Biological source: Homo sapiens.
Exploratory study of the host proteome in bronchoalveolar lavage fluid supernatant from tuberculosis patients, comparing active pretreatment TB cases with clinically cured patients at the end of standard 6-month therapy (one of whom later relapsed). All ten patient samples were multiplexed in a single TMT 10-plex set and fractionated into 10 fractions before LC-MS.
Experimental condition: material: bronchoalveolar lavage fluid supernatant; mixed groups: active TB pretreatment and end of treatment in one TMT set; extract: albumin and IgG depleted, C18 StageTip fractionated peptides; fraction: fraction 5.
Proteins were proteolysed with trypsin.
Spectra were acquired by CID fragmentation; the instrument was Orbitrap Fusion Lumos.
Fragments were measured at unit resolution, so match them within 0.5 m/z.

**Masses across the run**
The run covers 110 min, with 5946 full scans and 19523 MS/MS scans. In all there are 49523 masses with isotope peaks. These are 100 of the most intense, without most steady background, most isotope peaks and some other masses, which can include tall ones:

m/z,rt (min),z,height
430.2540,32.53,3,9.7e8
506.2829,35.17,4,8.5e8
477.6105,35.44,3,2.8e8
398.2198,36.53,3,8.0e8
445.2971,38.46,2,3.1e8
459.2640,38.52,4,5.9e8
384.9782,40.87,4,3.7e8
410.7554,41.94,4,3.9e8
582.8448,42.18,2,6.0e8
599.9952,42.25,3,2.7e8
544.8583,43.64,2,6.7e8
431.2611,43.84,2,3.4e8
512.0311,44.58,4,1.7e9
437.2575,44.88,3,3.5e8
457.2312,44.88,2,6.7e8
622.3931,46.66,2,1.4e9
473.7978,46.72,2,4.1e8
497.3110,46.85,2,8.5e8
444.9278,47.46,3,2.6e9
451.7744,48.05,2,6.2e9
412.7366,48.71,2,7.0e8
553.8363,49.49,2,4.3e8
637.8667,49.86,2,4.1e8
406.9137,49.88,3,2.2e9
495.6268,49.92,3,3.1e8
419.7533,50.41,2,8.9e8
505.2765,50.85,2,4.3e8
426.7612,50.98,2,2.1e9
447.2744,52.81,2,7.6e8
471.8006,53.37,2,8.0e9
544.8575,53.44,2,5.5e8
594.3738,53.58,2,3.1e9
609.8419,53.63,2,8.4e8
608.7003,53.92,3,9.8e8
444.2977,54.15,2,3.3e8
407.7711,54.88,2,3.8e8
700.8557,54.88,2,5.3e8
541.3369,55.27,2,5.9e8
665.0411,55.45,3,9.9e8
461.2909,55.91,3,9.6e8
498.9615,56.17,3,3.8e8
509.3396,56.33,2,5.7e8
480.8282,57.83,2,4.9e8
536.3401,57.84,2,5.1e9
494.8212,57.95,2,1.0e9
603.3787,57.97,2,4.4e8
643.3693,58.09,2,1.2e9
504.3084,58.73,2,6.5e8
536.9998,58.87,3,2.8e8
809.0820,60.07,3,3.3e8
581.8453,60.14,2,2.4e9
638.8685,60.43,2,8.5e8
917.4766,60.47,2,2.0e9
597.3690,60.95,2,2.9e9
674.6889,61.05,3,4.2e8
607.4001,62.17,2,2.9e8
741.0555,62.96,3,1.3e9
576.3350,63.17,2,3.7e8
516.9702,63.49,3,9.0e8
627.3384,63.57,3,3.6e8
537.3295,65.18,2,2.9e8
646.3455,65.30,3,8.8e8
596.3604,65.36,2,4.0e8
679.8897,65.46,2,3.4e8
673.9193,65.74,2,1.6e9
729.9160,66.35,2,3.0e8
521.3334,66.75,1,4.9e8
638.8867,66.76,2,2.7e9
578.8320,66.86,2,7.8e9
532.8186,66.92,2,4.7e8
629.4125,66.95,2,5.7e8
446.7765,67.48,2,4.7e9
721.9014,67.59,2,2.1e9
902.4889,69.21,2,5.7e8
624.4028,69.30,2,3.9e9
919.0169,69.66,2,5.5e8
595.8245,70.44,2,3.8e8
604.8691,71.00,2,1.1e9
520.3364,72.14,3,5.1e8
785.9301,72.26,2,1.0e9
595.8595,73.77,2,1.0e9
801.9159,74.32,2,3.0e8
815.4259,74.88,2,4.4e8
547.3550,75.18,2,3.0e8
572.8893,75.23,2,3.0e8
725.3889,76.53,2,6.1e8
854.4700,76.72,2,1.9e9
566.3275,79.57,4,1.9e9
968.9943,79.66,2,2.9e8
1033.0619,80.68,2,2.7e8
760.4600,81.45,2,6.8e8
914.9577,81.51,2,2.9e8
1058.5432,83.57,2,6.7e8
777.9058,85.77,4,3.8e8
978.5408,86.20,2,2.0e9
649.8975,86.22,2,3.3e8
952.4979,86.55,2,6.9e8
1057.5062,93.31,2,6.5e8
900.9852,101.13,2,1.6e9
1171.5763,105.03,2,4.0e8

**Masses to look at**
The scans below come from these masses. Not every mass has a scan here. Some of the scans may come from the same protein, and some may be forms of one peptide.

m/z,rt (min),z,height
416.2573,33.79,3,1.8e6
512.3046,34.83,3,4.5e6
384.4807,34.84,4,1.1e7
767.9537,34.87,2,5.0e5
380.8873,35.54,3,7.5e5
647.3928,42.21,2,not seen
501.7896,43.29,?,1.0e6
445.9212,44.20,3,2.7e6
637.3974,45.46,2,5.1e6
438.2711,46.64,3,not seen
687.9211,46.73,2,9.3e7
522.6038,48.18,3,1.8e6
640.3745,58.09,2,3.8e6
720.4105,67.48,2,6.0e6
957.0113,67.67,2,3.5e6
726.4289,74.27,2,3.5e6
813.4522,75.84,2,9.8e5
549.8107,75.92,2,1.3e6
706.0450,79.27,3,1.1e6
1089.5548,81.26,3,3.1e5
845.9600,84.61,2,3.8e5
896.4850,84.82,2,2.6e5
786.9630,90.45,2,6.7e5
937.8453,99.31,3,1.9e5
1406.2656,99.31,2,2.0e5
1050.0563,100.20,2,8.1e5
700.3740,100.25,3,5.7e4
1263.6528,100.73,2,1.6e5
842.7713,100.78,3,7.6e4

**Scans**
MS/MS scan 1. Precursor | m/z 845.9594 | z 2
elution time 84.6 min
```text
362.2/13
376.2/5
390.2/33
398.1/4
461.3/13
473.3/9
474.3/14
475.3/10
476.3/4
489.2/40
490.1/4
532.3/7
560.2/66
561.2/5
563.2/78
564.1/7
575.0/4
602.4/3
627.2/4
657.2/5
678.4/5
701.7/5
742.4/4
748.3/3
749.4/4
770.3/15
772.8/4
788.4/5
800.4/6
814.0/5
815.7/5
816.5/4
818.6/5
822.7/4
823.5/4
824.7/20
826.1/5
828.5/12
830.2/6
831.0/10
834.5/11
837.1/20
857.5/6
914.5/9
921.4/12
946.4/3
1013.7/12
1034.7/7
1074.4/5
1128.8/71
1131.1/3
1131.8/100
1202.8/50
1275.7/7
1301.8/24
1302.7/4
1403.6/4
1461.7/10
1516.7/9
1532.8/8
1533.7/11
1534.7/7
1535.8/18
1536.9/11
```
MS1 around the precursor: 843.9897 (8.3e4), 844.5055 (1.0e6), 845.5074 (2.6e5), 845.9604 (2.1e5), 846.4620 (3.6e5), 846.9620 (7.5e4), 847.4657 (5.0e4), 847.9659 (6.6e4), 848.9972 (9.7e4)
Likeliest peptide: (tmt)-C(cam)VAPLSGVDFQLR
Probability: 99%
Could also be: n/a
From: Alpha-1B-glycoprotein (A1BG, P04217)
Assigned peaks:
ion	m/z
y4	563.2
y5	678.4
y7	834.5
y8	921.4
y9	1034.7
y10	1131.8
y11	1202.8
y12	1301.8
b1	390.2
b2	489.2
b3	560.2
b4	657.2
b5	770.3
b6	857.5
b7	914.5
b8	1013.7
b9	1128.8
b10	1275.7
b11	1403.6
b12	1516.7
y3-H2O	398.1
a1	362.2
a2	461.3
a3	532.3
a5	742.4
precursor-H2O(2+)	837.1
b2 M+1	490.1
b3 M+1	561.2
y4 M+1	564.1
y12 M+1	1302.7

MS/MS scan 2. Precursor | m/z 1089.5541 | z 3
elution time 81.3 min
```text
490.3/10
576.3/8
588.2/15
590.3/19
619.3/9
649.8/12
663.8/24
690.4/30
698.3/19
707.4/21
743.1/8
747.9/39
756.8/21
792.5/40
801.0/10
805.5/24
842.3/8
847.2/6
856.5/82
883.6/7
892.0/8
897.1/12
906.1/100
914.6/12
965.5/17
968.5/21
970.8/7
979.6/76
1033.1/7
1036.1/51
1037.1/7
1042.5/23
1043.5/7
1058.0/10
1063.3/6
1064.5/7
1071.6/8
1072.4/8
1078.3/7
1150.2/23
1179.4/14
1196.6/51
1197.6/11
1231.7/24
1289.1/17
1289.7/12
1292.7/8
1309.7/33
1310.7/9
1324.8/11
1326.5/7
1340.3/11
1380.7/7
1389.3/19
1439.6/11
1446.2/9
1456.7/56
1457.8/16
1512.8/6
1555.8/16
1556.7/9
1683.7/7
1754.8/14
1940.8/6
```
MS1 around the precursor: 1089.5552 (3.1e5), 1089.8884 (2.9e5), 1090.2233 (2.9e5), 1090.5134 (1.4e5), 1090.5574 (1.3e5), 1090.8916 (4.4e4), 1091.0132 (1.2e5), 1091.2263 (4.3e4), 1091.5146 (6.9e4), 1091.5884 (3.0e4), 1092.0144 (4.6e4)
Likeliest peptide: (tmt)-TQEPTQQHFSVAQVFLNNYDAENK(tmt)
Probability: 99%
Could also be: n/a
From: Myeloblastin (PRTN3, P24158)
Assigned peaks:
ion	m/z
y2	490.3
y3	619.3
y4	690.4
y5	805.5
y6	968.5
y8	1196.6
y9	1309.7
y10	1456.7
y11	1555.8
y12	1683.7
y12(2+)	842.3
y13	1754.8
y21(2+)	1340.3
b3	588.2
b6	914.6
b7	1042.5
b8(2+)	590.3
b9(2+)	663.8
b10(2+)	707.4
b11	1512.8
b11(2+)	756.8
b12(2+)	792.5
b13(2+)	856.5
b14(2+)	906.1
b15(2+)	979.6
b16(2+)	1036.1
b18(2+)	1150.2
b19(2+)	1231.7
b20(2+)	1289.1
b21(2+)	1324.8
b22(2+)	1389.3
b23(2+)	1446.2
y7-H2O	1064.5
y9-NH3	1292.7
b11-H2O(2+)	747.9
b14-H2O(2+)	897.1
b7 M+1	1043.5
y8 M+1	1197.6
y9 M+1	1310.7
y10 M+1	1457.8
y11 M+1	1556.7

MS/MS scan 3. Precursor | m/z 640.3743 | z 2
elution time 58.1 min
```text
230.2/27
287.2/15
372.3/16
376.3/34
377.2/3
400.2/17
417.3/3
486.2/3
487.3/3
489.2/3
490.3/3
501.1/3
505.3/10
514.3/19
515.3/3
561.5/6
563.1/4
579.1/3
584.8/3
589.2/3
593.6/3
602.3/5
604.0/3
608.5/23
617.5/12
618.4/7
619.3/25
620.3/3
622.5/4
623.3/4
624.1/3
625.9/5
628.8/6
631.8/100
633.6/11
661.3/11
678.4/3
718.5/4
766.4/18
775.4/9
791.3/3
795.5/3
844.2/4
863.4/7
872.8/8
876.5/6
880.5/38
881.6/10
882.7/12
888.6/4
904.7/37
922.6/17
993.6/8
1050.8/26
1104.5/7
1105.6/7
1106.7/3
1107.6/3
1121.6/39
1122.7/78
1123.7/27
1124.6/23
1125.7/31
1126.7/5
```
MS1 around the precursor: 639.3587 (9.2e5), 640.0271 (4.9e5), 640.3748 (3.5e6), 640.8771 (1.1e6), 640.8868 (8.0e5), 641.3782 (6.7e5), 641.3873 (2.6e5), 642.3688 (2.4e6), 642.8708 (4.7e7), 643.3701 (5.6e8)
Likeliest peptide: (tmt)-GINFNEK(tmt)
Probability: 99%
Could also be: n/a
From: CD63 antigen (CD63, P08962)
Assigned peaks:
ion	m/z
y1	376.3
y2	505.3
y3	619.3
y4	766.4
y5	880.5
y6	993.6
b1	287.2
b2	400.2
b3	514.3
b4	661.3
b5	775.4
y3-NH3	602.3
y5-NH3	863.4
a2	372.3
a3	486.2
precursor-H2O(2+)	631.8
y1 M+1	377.2
b3 M+1	515.3
y3 M+1	620.3
y5 M+1	881.6

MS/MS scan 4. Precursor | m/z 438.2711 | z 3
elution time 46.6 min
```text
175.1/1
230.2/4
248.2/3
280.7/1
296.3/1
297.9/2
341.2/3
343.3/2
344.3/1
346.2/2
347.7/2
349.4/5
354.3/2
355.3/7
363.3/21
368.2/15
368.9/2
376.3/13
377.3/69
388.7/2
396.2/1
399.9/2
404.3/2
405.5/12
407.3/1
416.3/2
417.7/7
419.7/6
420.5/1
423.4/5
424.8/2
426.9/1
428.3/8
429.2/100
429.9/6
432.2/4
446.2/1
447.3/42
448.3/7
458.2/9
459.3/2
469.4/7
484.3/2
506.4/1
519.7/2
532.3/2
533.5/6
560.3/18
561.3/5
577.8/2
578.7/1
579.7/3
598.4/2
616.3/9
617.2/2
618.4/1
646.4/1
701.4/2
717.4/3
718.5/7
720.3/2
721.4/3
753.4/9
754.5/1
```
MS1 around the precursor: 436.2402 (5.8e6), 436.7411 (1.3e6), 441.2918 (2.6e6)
Likeliest peptide: (tmt)-IDGTHIAK(tmt)
Probability: 99%
Could also be: n/a
From: Glucose-6-phosphate isomerase (GPI, P06744)
Assigned peaks:
ion	m/z
y1	376.3
y2	447.3
y3	560.3
y4(2+)	349.4
y5(2+)	399.9
y6(2+)	428.3
b2	458.2
b4	616.3
b5	753.4
b5(2+)	377.3
b7(2+)	469.4
y2-H2O	429.2
b5-H2O(2+)	368.2
y2 M+1	448.3
b2 M+1	459.3
y3 M+1	561.3
b4 M+1	617.2
b5 M+1	754.5

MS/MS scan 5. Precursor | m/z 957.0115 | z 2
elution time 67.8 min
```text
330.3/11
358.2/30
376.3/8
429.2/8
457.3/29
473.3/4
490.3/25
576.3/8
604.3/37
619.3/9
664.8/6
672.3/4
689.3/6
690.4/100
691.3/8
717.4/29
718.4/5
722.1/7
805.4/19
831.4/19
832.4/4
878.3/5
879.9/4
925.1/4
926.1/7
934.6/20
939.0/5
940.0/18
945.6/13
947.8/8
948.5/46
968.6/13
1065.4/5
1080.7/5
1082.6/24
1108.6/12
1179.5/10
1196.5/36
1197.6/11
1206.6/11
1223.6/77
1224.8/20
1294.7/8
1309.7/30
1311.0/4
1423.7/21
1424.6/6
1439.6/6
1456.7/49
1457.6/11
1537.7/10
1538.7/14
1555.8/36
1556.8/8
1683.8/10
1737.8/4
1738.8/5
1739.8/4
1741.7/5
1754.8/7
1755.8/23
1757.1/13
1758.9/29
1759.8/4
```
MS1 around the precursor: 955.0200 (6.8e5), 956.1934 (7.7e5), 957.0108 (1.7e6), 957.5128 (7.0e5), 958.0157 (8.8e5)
Against scan 2, the neutral mass is about 1353.63 Da lighter. Recurring here: scan 2's y3, y4, y5, y6, y8, y9, y10 and y11.
Likeliest peptide: (tmt)-QVFLNNYDAENK(tmt)
Probability: 99%
Could also be: n/a
From: Myeloblastin (PRTN3, P24158)
Assigned peaks:
ion	m/z
y1	376.3
y2	490.3
y3	619.3
y4	690.4
y5	805.4
y6	968.6
y7	1082.6
y8	1196.5
y9	1309.7
y10	1456.7
y11	1555.8
b1	358.2
b2	457.3
b3	604.3
b4	717.4
b5	831.4
b6	945.6
b7	1108.6
b8	1223.6
b9	1294.7
b10	1423.7
b11	1537.7
y2-NH3	473.3
y4-H2O	672.3
y7-NH3	1065.4
y8-NH3	1179.5
y10-NH3	1439.6
y11-NH3	1538.7
b8-NH3	1206.6
a1	330.3
a2	429.2
a3	576.3
a4	689.3
a7	1080.7
y4 M+1	691.3
b4 M+1	718.4
b5 M+1	832.4
y8 M+1	1197.6
b8 M+1	1224.8
b10 M+1	1424.6
y10 M+1	1457.6
y11 M+1	1556.8

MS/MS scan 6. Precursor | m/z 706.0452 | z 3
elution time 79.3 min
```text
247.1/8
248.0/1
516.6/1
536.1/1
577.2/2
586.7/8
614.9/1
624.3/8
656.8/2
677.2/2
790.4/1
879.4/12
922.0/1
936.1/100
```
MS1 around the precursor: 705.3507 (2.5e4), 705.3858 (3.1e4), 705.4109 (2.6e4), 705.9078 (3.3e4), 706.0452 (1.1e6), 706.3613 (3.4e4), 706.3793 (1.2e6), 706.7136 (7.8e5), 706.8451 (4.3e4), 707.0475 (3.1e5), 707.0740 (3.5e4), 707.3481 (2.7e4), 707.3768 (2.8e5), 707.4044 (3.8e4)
Likeliest peptide: (tmt)-DHSHGPPLPQGPPPLLPM
Probability: 60%
Could also be: n/a
From: Histidine-rich glycoprotein (HRG, P04196), if the peptide is right
Assigned peaks:
ion	m/z
y2	247.1
b15(2+)	879.4
b15(3+)	586.7
b16(3+)	624.3

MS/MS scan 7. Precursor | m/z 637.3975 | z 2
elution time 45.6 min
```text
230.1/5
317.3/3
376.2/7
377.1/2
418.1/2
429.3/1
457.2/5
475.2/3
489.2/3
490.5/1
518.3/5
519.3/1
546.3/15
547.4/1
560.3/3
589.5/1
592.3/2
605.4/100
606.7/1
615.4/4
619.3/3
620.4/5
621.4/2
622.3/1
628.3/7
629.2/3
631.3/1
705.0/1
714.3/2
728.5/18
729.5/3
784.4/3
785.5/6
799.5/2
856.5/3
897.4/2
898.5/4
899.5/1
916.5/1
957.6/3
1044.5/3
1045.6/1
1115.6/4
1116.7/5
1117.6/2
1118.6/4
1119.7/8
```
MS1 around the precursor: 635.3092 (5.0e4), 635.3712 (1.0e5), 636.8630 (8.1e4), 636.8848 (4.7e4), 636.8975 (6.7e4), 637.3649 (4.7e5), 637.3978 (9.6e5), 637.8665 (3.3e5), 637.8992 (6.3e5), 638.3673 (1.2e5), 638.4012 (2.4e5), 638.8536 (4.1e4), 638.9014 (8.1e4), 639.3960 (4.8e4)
Likeliest peptide: (tmt)-STGAPAAIK(tmt)
Probability: 99%
Could also be: n/a
From: Macrophage-capping protein (CAPG, P40121)
Assigned peaks:
ion	m/z
y1	376.2
y2	489.2
y3	560.3
y5	728.5
y7	856.5
y8	957.6
b1	317.3
b3	475.2
b4	546.3
b6	714.3
b7	785.5
b8	898.5
b3-H2O	457.2
a4	518.3
a5	615.4
precursor-H2O(2+)	628.3
y1 M+1	377.1
b4 M+1	547.4
y5 M+1	729.5
b8 M+1	899.5

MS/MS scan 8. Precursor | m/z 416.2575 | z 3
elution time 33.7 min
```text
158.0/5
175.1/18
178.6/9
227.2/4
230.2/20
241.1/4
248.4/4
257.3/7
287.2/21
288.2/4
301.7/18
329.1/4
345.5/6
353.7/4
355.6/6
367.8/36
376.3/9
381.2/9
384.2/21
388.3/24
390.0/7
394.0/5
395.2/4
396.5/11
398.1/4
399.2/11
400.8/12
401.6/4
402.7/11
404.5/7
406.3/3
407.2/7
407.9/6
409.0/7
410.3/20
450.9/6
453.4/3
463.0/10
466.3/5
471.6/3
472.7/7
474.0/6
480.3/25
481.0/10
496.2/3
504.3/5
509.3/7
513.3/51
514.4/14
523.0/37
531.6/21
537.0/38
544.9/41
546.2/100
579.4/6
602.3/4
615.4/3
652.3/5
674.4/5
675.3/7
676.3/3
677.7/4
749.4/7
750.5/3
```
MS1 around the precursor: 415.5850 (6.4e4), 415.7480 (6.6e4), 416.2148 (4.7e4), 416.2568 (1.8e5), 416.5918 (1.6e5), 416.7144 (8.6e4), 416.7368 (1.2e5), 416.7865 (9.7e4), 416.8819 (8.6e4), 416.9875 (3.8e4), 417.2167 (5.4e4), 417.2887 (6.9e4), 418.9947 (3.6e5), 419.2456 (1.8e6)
Likeliest peptide: (tmt)-GPPPRPQLR
Probability: 99%
Could also be: n/a
From: Alpha-1B-glycoprotein (A1BG, P04217)
Assigned peaks:
ion	m/z
y1	175.1
y4	513.3
y4(2+)	257.3
y8(2+)	481.0
b1	287.2
b2	384.2
b5(2+)	367.8
b7(2+)	480.3
b8(2+)	537.0
y3-NH3	399.2
precursor-H2O(3+)	410.3
y4 M+1	514.4

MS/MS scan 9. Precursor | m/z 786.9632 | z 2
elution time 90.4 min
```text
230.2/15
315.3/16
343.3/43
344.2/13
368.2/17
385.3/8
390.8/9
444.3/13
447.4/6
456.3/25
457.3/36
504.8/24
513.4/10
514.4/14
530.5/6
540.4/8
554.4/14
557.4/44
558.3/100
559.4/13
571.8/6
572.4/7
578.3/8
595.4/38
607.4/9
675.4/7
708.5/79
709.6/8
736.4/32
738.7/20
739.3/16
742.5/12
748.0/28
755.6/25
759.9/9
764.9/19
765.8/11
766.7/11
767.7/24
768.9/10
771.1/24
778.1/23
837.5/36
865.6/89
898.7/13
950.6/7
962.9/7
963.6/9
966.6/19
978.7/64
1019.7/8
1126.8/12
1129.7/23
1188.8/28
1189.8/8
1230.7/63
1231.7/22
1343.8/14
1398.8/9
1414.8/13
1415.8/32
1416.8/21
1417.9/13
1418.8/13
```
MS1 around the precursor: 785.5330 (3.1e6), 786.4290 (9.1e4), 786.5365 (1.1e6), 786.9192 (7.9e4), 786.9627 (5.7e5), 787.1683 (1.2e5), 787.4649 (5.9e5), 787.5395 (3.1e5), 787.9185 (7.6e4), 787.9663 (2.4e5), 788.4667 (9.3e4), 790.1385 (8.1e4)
Likeliest peptide: (tmt)-ITYEEIPLPIR
Probability: 99%
Could also be: n/a
From: Bis(monoacylglycero)phosphate synthase CLN5 (CLN5, O75503)
Assigned peaks:
ion	m/z
y3	385.3
y5	595.4
y6	708.5
y7	837.5
y8	966.6
y9	1129.7
y10	1230.7
b1	343.3
b2	444.3
b3	607.4
b4	736.4
b5	865.6
b6	978.7
b8	1188.8
b10	1398.8
y3-NH3	368.2
y5-NH3	578.3
a1	315.3
a6	950.6
precursor-H2O(2+)	778.1
y6 M+1	709.6
b8 M+1	1189.8
y10 M+1	1231.7

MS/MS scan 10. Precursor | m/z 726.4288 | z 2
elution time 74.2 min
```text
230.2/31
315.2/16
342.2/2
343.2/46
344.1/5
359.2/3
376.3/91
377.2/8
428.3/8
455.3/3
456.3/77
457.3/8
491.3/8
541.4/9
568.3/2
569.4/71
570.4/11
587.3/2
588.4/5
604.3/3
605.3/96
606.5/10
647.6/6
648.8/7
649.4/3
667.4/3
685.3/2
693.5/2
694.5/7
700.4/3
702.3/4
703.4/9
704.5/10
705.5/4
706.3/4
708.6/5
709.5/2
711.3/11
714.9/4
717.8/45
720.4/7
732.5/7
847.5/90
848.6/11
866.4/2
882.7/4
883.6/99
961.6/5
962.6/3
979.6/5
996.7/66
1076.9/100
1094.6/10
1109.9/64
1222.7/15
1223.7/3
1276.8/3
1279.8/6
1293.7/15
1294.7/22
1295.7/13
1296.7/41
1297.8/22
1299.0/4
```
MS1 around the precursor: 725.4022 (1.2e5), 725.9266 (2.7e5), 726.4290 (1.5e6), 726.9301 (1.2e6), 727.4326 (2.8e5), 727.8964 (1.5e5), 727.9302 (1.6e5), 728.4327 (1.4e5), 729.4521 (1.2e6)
Likeliest peptide: (tmt)-LLIYDNN(deam)K(tmt)
Probability: 99%
Could also be: n/a
From: Immunoglobulin lambda variable 1-51 (IGLV1-51, P01701)
Assigned peaks:
ion	m/z
y1	376.3
y2	491.3
y3	605.3
y4	720.4
y5	883.6
y6	996.7
y7	1109.9
b1	343.2
b2	456.3
b3	569.4
b4	732.5
b5	847.5
b6	961.6
y1-NH3	359.2
y3-H2O	587.3
y3-NH3	588.4
y4-H2O	702.3
y4-NH3	703.4
y5-NH3	866.4
a1	315.2
a2	428.3
a3	541.4
a4	704.5
precursor-H2O(2+)	717.8
y1 M+1	377.2
b2 M+1	457.3
b3 M+1	570.4
y3 M+1	606.5
b5 M+1	848.6
b6 M+1	962.6

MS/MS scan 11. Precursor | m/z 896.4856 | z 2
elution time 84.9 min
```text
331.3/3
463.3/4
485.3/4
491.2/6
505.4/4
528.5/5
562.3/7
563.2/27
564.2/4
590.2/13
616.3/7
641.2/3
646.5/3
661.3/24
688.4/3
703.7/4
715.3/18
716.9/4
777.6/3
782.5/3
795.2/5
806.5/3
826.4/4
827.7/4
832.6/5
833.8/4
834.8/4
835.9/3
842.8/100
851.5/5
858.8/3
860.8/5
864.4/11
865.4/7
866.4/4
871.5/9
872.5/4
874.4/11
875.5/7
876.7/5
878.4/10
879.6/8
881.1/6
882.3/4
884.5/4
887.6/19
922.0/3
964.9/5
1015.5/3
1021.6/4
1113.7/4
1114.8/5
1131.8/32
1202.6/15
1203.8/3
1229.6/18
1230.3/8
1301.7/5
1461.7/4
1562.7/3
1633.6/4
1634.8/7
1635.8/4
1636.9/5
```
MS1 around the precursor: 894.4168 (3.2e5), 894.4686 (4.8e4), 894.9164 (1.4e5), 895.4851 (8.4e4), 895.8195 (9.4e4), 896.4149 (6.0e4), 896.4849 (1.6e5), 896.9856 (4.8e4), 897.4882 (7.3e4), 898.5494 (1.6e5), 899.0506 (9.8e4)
Relative to scan 1, the neutral mass is about 101.05 Da heavier. Recurring here: scan 1's y4, y11 and y12. Shifted by that mass: scan 1's b1 to 491.2 (b2 here), b2 to 590.2 (b3 here), b3 to 661.3 (b4 here), b5 to 871.5 (b6 here), b7 to 1015.5 (b8 here).
Likeliest peptide: (tmt)-TC(cam)VAPLSGVDFQLR
Probability: 99%
Could also be: n/a
From: Alpha-1B-glycoprotein (A1BG, P04217)
Assigned peaks:
ion	m/z
y4	563.2
y11	1202.6
y12	1301.7
y13	1461.7
b1	331.3
b2	491.2
b3	590.2
b4	661.3
b6	871.5
b8	1015.5
b10	1229.6
a2	463.3
a3	562.3
precursor-H2O(2+)	887.6
y4 M+1	564.2
b6 M+1	872.5
y11 M+1	1203.8

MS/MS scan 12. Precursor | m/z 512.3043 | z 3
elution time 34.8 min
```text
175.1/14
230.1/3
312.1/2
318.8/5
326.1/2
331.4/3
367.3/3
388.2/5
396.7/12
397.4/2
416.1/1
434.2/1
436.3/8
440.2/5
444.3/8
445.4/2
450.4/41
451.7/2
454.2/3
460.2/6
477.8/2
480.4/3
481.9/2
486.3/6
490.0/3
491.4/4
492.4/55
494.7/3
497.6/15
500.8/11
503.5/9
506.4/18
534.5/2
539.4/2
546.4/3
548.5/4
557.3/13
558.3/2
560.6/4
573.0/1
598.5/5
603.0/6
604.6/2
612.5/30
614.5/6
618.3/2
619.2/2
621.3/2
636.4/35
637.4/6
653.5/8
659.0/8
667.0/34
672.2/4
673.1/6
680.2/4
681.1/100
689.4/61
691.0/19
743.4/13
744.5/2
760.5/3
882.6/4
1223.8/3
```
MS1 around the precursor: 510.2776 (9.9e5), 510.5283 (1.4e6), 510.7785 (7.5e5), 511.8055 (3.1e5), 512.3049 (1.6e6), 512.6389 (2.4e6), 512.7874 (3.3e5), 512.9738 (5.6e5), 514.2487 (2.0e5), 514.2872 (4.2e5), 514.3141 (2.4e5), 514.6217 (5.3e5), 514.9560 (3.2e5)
Likeliest peptide: (tmt)-TLLGERPVQHR
Probability: 99%
Could also be: n/a
From: Macrophage-capping protein (CAPG, P40121)
Assigned peaks:
ion	m/z
y1	175.1
y2	312.1
y3	440.2
y5	636.4
y5(2+)	318.8
y6(2+)	396.7
y9(2+)	546.4
y10(2+)	603.0
b2	444.3
b3	557.3
b4	614.5
b5	743.4
b6(2+)	450.4
b8(2+)	548.5
b9	1223.8
b9(2+)	612.5
b10(2+)	681.1
precursor-H2O(3+)	506.4
b2 M+1	445.4
b3 M+1	558.3
y5 M+1	637.4
b5 M+1	744.5

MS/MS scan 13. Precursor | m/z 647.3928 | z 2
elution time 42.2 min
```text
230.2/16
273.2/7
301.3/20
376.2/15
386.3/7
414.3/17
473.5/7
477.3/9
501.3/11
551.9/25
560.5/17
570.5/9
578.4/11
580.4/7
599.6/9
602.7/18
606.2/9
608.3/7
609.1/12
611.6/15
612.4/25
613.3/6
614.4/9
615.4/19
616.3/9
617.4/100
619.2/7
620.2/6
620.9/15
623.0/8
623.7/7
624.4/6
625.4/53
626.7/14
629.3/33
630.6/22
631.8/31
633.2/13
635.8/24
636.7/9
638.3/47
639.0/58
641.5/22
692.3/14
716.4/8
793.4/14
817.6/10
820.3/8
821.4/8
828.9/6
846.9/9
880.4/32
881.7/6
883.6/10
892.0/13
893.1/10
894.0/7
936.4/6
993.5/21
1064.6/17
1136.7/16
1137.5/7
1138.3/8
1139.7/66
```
Likeliest peptide: (tmt)-ALSTNTTK(tmt)
Probability: 99%
Could also be: n/a
From: Glucose-6-phosphate isomerase (GPI, P06744)
Assigned peaks:
ion	m/z
y1	376.2
y2	477.3
y3	578.4
y4	692.3
y5	793.4
y6	880.4
y7	993.5
b1	301.3
b2	414.3
b3	501.3
b5	716.4
b6	817.6
a1	273.2
a2	386.3
precursor-H2O(2+)	638.3

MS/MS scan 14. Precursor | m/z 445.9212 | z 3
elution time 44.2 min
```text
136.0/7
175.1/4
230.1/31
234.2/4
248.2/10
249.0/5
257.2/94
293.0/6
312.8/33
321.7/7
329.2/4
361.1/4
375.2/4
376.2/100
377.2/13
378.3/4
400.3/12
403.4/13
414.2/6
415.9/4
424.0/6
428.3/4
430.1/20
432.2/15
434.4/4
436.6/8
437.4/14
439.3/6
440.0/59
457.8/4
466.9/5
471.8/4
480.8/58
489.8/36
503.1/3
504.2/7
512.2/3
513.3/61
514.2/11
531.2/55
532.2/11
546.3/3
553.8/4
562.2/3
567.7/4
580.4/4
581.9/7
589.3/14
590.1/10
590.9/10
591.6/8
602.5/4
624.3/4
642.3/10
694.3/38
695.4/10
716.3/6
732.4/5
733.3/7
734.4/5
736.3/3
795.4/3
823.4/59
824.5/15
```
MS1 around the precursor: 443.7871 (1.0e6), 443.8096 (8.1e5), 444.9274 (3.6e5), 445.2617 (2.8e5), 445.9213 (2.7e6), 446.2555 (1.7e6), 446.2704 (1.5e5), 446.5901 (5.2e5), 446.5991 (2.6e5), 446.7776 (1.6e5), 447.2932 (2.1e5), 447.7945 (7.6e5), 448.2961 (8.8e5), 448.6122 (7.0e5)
Likeliest peptide: (tmt)-VAMYEHK(tmt)
Probability: 99%
Could also be: n/a
From: Glucose-6-phosphate isomerase (GPI, P06744)
Assigned peaks:
ion	m/z
y1	376.2
y2	513.3
y2(2+)	257.2
y3	642.3
y3(2+)	321.7
y5(3+)	312.8
y6(2+)	504.2
b1	329.2
b2	400.3
b3	531.2
b4	694.3
b5	823.4
b6(2+)	480.8
y3-H2O	624.3
y4(2+) or b5-H2O(2+)	403.4
precursor-H2O(3+)	440.0
imm. Y	136.0
y1 M+1	377.2
y2 M+1	514.2
b3 M+1	532.2
b4 M+1	695.4
b5 M+1	824.5

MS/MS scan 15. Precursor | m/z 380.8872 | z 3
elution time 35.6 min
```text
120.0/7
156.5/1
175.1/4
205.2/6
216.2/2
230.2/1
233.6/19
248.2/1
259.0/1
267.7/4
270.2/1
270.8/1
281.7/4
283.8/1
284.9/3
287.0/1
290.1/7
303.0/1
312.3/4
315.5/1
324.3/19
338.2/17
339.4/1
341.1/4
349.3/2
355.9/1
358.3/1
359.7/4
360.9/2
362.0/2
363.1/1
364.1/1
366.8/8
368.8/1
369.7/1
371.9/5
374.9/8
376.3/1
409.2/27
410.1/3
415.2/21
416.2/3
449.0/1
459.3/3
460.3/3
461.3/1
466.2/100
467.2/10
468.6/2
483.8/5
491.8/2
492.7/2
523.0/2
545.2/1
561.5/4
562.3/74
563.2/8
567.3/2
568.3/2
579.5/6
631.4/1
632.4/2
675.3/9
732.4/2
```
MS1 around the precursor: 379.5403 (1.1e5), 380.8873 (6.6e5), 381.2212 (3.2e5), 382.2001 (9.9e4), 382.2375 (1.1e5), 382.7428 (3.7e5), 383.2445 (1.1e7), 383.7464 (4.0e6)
Likeliest peptide: (tmt)-GQFIGPHR
Probability: 99%
Could also be: n/a
From: Thioredoxin reductase 1, cytoplasmic (TXNRD1, Q16881)
Assigned peaks:
ion	m/z
y1	175.1
y2	312.3
y3	409.2
y3(2+)	205.2
y4	466.2
y4(2+)	233.6
y5(2+)	290.1
b2	415.2
b3	562.3
b4	675.3
b4(2+)	338.2
b5	732.4
b5(2+)	366.8
b7(2+)	483.8
precursor-H2O(3+)	374.9
imm. F	120.0
y3 M+1	410.1
b2 M+1	416.2
y4 M+1	467.2
b3 M+1	563.2

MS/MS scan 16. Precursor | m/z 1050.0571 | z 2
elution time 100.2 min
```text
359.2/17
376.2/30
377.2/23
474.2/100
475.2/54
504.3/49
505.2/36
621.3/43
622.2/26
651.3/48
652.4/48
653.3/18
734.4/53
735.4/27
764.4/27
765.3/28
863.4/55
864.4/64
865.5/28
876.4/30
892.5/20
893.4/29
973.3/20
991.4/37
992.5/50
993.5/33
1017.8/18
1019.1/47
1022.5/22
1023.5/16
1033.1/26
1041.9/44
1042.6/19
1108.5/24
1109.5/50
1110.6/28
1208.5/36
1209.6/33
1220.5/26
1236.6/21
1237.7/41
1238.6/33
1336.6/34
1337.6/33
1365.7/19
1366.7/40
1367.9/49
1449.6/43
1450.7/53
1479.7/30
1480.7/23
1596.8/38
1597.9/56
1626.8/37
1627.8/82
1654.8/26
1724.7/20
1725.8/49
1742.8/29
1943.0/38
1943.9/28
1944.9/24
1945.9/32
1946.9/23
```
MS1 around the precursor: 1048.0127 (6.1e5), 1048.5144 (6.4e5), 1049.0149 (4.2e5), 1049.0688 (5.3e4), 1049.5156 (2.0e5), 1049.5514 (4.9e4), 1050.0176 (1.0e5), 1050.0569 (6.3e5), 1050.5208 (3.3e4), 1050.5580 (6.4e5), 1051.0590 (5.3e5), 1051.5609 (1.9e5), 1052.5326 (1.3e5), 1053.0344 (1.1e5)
Likeliest peptide: (tmt)-EDFLEQSEQLFGAK(tmt)
Probability: 99%
Could also be: n/a
From: Alpha-2-antiplasmin (SERPINF2, P08697)
Assigned peaks:
ion	m/z
y1	376.2
y3	504.3
y4	651.3
y5	764.4
y6	892.5
y8	1108.5
y9	1236.6
y10	1365.7
b1	359.2
b2	474.2
b3	621.3
b4	734.4
b5	863.4
b6	991.4
b4 M+1	735.4

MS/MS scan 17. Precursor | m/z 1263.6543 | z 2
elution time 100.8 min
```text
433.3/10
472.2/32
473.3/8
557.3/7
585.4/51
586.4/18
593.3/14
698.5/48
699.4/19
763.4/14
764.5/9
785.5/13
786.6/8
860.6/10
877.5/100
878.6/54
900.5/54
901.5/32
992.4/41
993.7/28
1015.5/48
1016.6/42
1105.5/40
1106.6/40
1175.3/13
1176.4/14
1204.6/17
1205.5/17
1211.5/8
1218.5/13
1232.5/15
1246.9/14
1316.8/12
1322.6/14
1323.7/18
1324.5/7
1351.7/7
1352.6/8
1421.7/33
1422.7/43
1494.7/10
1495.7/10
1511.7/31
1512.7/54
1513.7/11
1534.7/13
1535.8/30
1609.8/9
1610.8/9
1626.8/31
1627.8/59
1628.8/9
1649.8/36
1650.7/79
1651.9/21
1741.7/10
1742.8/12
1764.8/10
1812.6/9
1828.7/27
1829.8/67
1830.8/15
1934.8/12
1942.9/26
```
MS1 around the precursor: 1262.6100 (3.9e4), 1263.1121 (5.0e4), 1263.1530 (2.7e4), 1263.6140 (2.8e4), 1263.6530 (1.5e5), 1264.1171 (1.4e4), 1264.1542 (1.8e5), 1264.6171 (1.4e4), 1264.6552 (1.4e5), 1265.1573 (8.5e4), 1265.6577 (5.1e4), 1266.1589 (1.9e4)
Likeliest peptide: (tmt)-ELLISDDC(cam)FVLDNGLC(cam)GK(tmt)
Probability: 99%
Could also be: n/a
From: Macrophage-capping protein (CAPG, P40121)
Assigned peaks:
ion	m/z
y2	433.3
y3	593.3
y5	763.4
y6	877.5
y7	992.4
y8	1105.5
y9	1204.6
y10	1351.7
y11	1511.7
y12	1626.8
y13	1741.7
y14	1828.7
b2	472.2
b3	585.4
b4	698.5
b5	785.5
b6	900.5
b7	1015.5
b9	1322.6
b10	1421.7
b11	1534.7
b12	1649.8
y11-NH3	1494.7
y12-NH3	1609.8
a3	557.3
b2 M+1	473.3
b3 M+1	586.4
b4 M+1	699.4
y5 M+1	764.5
b5 M+1	786.6
y6 M+1	878.6
b6 M+1	901.5
y11-NH3 M+1	1495.7
y12-NH3 M+1	1610.8
y13 M+1	1742.8

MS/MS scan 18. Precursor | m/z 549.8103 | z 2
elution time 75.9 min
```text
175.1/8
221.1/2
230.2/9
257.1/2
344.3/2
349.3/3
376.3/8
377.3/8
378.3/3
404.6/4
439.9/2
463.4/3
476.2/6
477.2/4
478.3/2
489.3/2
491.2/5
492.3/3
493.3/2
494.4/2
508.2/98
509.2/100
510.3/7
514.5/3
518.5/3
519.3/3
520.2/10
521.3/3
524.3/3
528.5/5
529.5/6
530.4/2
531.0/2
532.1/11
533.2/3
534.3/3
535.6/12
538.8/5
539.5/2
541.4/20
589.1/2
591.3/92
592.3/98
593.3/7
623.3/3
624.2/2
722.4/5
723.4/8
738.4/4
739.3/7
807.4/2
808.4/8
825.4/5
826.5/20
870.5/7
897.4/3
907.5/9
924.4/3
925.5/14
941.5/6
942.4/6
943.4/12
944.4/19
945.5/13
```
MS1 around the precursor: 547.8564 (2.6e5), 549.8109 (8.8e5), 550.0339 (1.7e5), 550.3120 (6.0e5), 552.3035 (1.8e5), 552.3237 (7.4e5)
Likeliest peptide: (tmt)-FVDFSVR
Probability: 99%
Could also be: n/a
From: Histidine-rich glycoprotein (HRG, P04196)
Assigned peaks:
ion	m/z
y1	175.1
y4	508.2
y5	623.3
y6	722.4
b1	377.3
b2	476.2
b3	591.3
b4	738.4
b5	825.4
b6	924.4
y4-NH3	491.2
b5-H2O	807.4
a1	349.3

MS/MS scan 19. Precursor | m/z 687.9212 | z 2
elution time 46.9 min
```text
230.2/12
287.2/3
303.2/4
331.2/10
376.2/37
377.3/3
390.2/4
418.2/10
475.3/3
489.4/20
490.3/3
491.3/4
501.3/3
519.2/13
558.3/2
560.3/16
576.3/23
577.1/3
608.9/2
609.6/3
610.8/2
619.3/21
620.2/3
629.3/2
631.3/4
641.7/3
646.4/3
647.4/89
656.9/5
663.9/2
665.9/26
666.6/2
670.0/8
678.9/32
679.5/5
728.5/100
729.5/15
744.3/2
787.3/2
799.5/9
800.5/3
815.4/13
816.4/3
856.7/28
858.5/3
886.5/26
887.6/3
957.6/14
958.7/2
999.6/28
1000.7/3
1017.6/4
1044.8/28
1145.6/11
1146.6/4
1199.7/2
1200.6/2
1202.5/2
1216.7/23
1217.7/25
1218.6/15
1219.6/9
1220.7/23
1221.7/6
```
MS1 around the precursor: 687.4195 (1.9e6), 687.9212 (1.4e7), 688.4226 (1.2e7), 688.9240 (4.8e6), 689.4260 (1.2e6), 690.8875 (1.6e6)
Against scan 7, the neutral mass is about 101.05 Da heavier. Recurring here: scan 7's y1, y2, y3, y5, y7 and y8. Moved by the same mass: that scan's b1 to 418.2 (b2 here), b3 to 576.3 (b4 here), b4 to 647.4 (b5 here), b6 to 815.4 (b7 here), b7 to 886.5 (b8 here).
Likeliest peptide: (tmt)-TSTGAPAAIK(tmt)
Probability: 99%
Could also be: n/a
From: Macrophage-capping protein (CAPG, P40121)
Assigned peaks:
ion	m/z
y1	376.2
y2	489.4
y3	560.3
y4	631.3
y5	728.5
y6	799.5
y7	856.7
y8	957.6
b1	331.2
b2	418.2
b3	519.2
b4	576.3
b5	647.4
b6	744.3
b7	815.4
b8	886.5
b9	999.6
b3-H2O	501.3
b4-H2O	558.3
b5-H2O	629.3
a1	303.2
a2	390.2
a3	491.3
a5	619.3
a8	858.5
precursor-H2O(2+)	678.9
y1 M+1	377.3
y2 M+1	490.3
b4 M+1	577.1
y5 M+1	729.5
y6 M+1	800.5
b7 M+1	816.4
b8 M+1	887.6
y8 M+1	958.7
b9 M+1	1000.7

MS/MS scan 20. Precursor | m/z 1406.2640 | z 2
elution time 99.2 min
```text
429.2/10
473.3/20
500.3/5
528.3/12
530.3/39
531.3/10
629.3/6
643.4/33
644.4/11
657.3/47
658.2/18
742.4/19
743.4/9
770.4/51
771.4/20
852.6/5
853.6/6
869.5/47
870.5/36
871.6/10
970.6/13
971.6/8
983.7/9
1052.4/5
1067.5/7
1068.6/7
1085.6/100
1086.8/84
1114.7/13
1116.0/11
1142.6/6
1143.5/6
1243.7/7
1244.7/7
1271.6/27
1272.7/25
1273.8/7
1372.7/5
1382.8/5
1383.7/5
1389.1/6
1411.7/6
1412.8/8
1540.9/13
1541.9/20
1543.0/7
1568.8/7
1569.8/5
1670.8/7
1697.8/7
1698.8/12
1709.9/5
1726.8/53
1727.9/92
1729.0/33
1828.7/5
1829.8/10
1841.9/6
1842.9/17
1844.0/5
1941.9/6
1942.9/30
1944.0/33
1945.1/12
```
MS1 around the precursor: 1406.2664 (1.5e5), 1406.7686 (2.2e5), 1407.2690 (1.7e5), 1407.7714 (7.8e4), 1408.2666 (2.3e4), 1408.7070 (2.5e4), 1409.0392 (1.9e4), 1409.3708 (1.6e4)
Likeliest peptide: (tmt)-AQVEIVTDGEEPAEMIQVLGPK(tmt)
Probability: 99%
Could also be: n/a
From: Macrophage-capping protein (CAPG, P40121)
Assigned peaks:
ion	m/z
y2	473.3
y3	530.3
y4	643.4
y5	742.4
y6	870.5
y7	983.7
y8	1114.7
y11	1411.7
y12	1540.9
y14	1726.8
y15	1841.9
y16	1942.9
b2	429.2
b3	528.3
b4	657.3
b5	770.4
b6	869.5
b7	970.6
b8	1085.6
b9	1142.6
b10	1271.6
b13	1568.8
b14	1697.8
b15	1828.7
b16	1941.9
y6-NH3	853.6
y14-NH3	1709.9
b8-H2O	1067.5
b11-H2O	1382.8
b11-NH3	1383.7
a3	500.3
a4	629.3
a11	1372.7
y3 M+1	531.3
y4 M+1	644.4
b4 M+1	658.2
y5 M+1	743.4
b5 M+1	771.4
y6 M+1	871.6
b7 M+1	971.6
b8 M+1	1086.8
b10 M+1	1272.7
b13 M+1	1569.8
y16 M+1	1944.0

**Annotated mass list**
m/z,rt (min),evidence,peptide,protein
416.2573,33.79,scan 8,(tmt)-GPPPRPQLR,A1BG
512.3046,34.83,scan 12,(tmt)-TLLGERPVQHR,CAPG
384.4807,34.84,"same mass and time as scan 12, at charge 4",(tmt)-TLLGERPVQHR,CAPG
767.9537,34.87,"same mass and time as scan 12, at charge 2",(tmt)-TLLGERPVQHR,CAPG
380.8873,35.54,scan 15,(tmt)-GQFIGPHR,TXNRD1
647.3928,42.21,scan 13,(tmt)-ALSTNTTK(tmt),GPI
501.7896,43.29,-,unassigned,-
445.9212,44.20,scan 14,(tmt)-VAMYEHK(tmt),GPI
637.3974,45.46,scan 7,(tmt)-STGAPAAIK(tmt),CAPG
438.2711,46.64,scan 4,(tmt)-IDGTHIAK(tmt),GPI
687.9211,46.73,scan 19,(tmt)-TSTGAPAAIK(tmt),CAPG
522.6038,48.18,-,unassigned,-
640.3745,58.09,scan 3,(tmt)-GINFNEK(tmt),CD63
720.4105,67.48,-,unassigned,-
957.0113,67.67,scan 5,(tmt)-QVFLNNYDAENK(tmt),PRTN3
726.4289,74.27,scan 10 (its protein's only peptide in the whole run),(tmt)-LLIYDNN(deam)K(tmt),IGLV1-51 (rests on one peptide)
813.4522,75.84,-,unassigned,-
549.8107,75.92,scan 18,(tmt)-FVDFSVR,HRG
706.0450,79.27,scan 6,(tmt)-DHSHGPPLPQGPPPLLPM (uncertain),"HRG, if the peptide is right"
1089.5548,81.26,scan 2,(tmt)-TQEPTQQHFSVAQVFLNNYDAENK(tmt),PRTN3
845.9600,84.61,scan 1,(tmt)-C(cam)VAPLSGVDFQLR,A1BG
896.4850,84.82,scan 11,(tmt)-TC(cam)VAPLSGVDFQLR,A1BG
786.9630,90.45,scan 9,(tmt)-ITYEEIPLPIR,CLN5
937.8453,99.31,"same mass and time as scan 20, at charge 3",(tmt)-AQVEIVTDGEEPAEMIQVLGPK(tmt),CAPG
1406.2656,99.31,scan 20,(tmt)-AQVEIVTDGEEPAEMIQVLGPK(tmt),CAPG
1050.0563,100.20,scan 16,(tmt)-EDFLEQSEQLFGAK(tmt),SERPINF2
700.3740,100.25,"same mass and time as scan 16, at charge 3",(tmt)-EDFLEQSEQLFGAK(tmt),SERPINF2
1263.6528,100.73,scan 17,(tmt)-ELLISDDC(cam)FVLDNGLC(cam)GK(tmt),CAPG
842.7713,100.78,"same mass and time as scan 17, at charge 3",(tmt)-ELLISDDC(cam)FVLDNGLC(cam)GK(tmt),CAPG

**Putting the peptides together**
- Scans 1, 8 and 11: 3 peptides of Alpha-1B-glycoprotein (A1BG, P04217). These scans cover residues 231-244 and 398-406 of its 495 residues.
- Scans 2 and 5: 2 peptides of Myeloblastin (PRTN3, P24158). These scans cover residues 92-115 of its 256 residues.
- Scans 4, 13 and 14: 3 peptides of Glucose-6-phosphate isomerase (GPI, P06744). These scans cover residues 187-194, 245-252 and 491-497 of its 558 residues.
- Scans 7, 12, 17, 19 and 20: 5 peptides of Macrophage-capping protein (CAPG, P40121). These scans cover residues 86-96, 128-137, 206-227 and 275-292 of its 348 residues.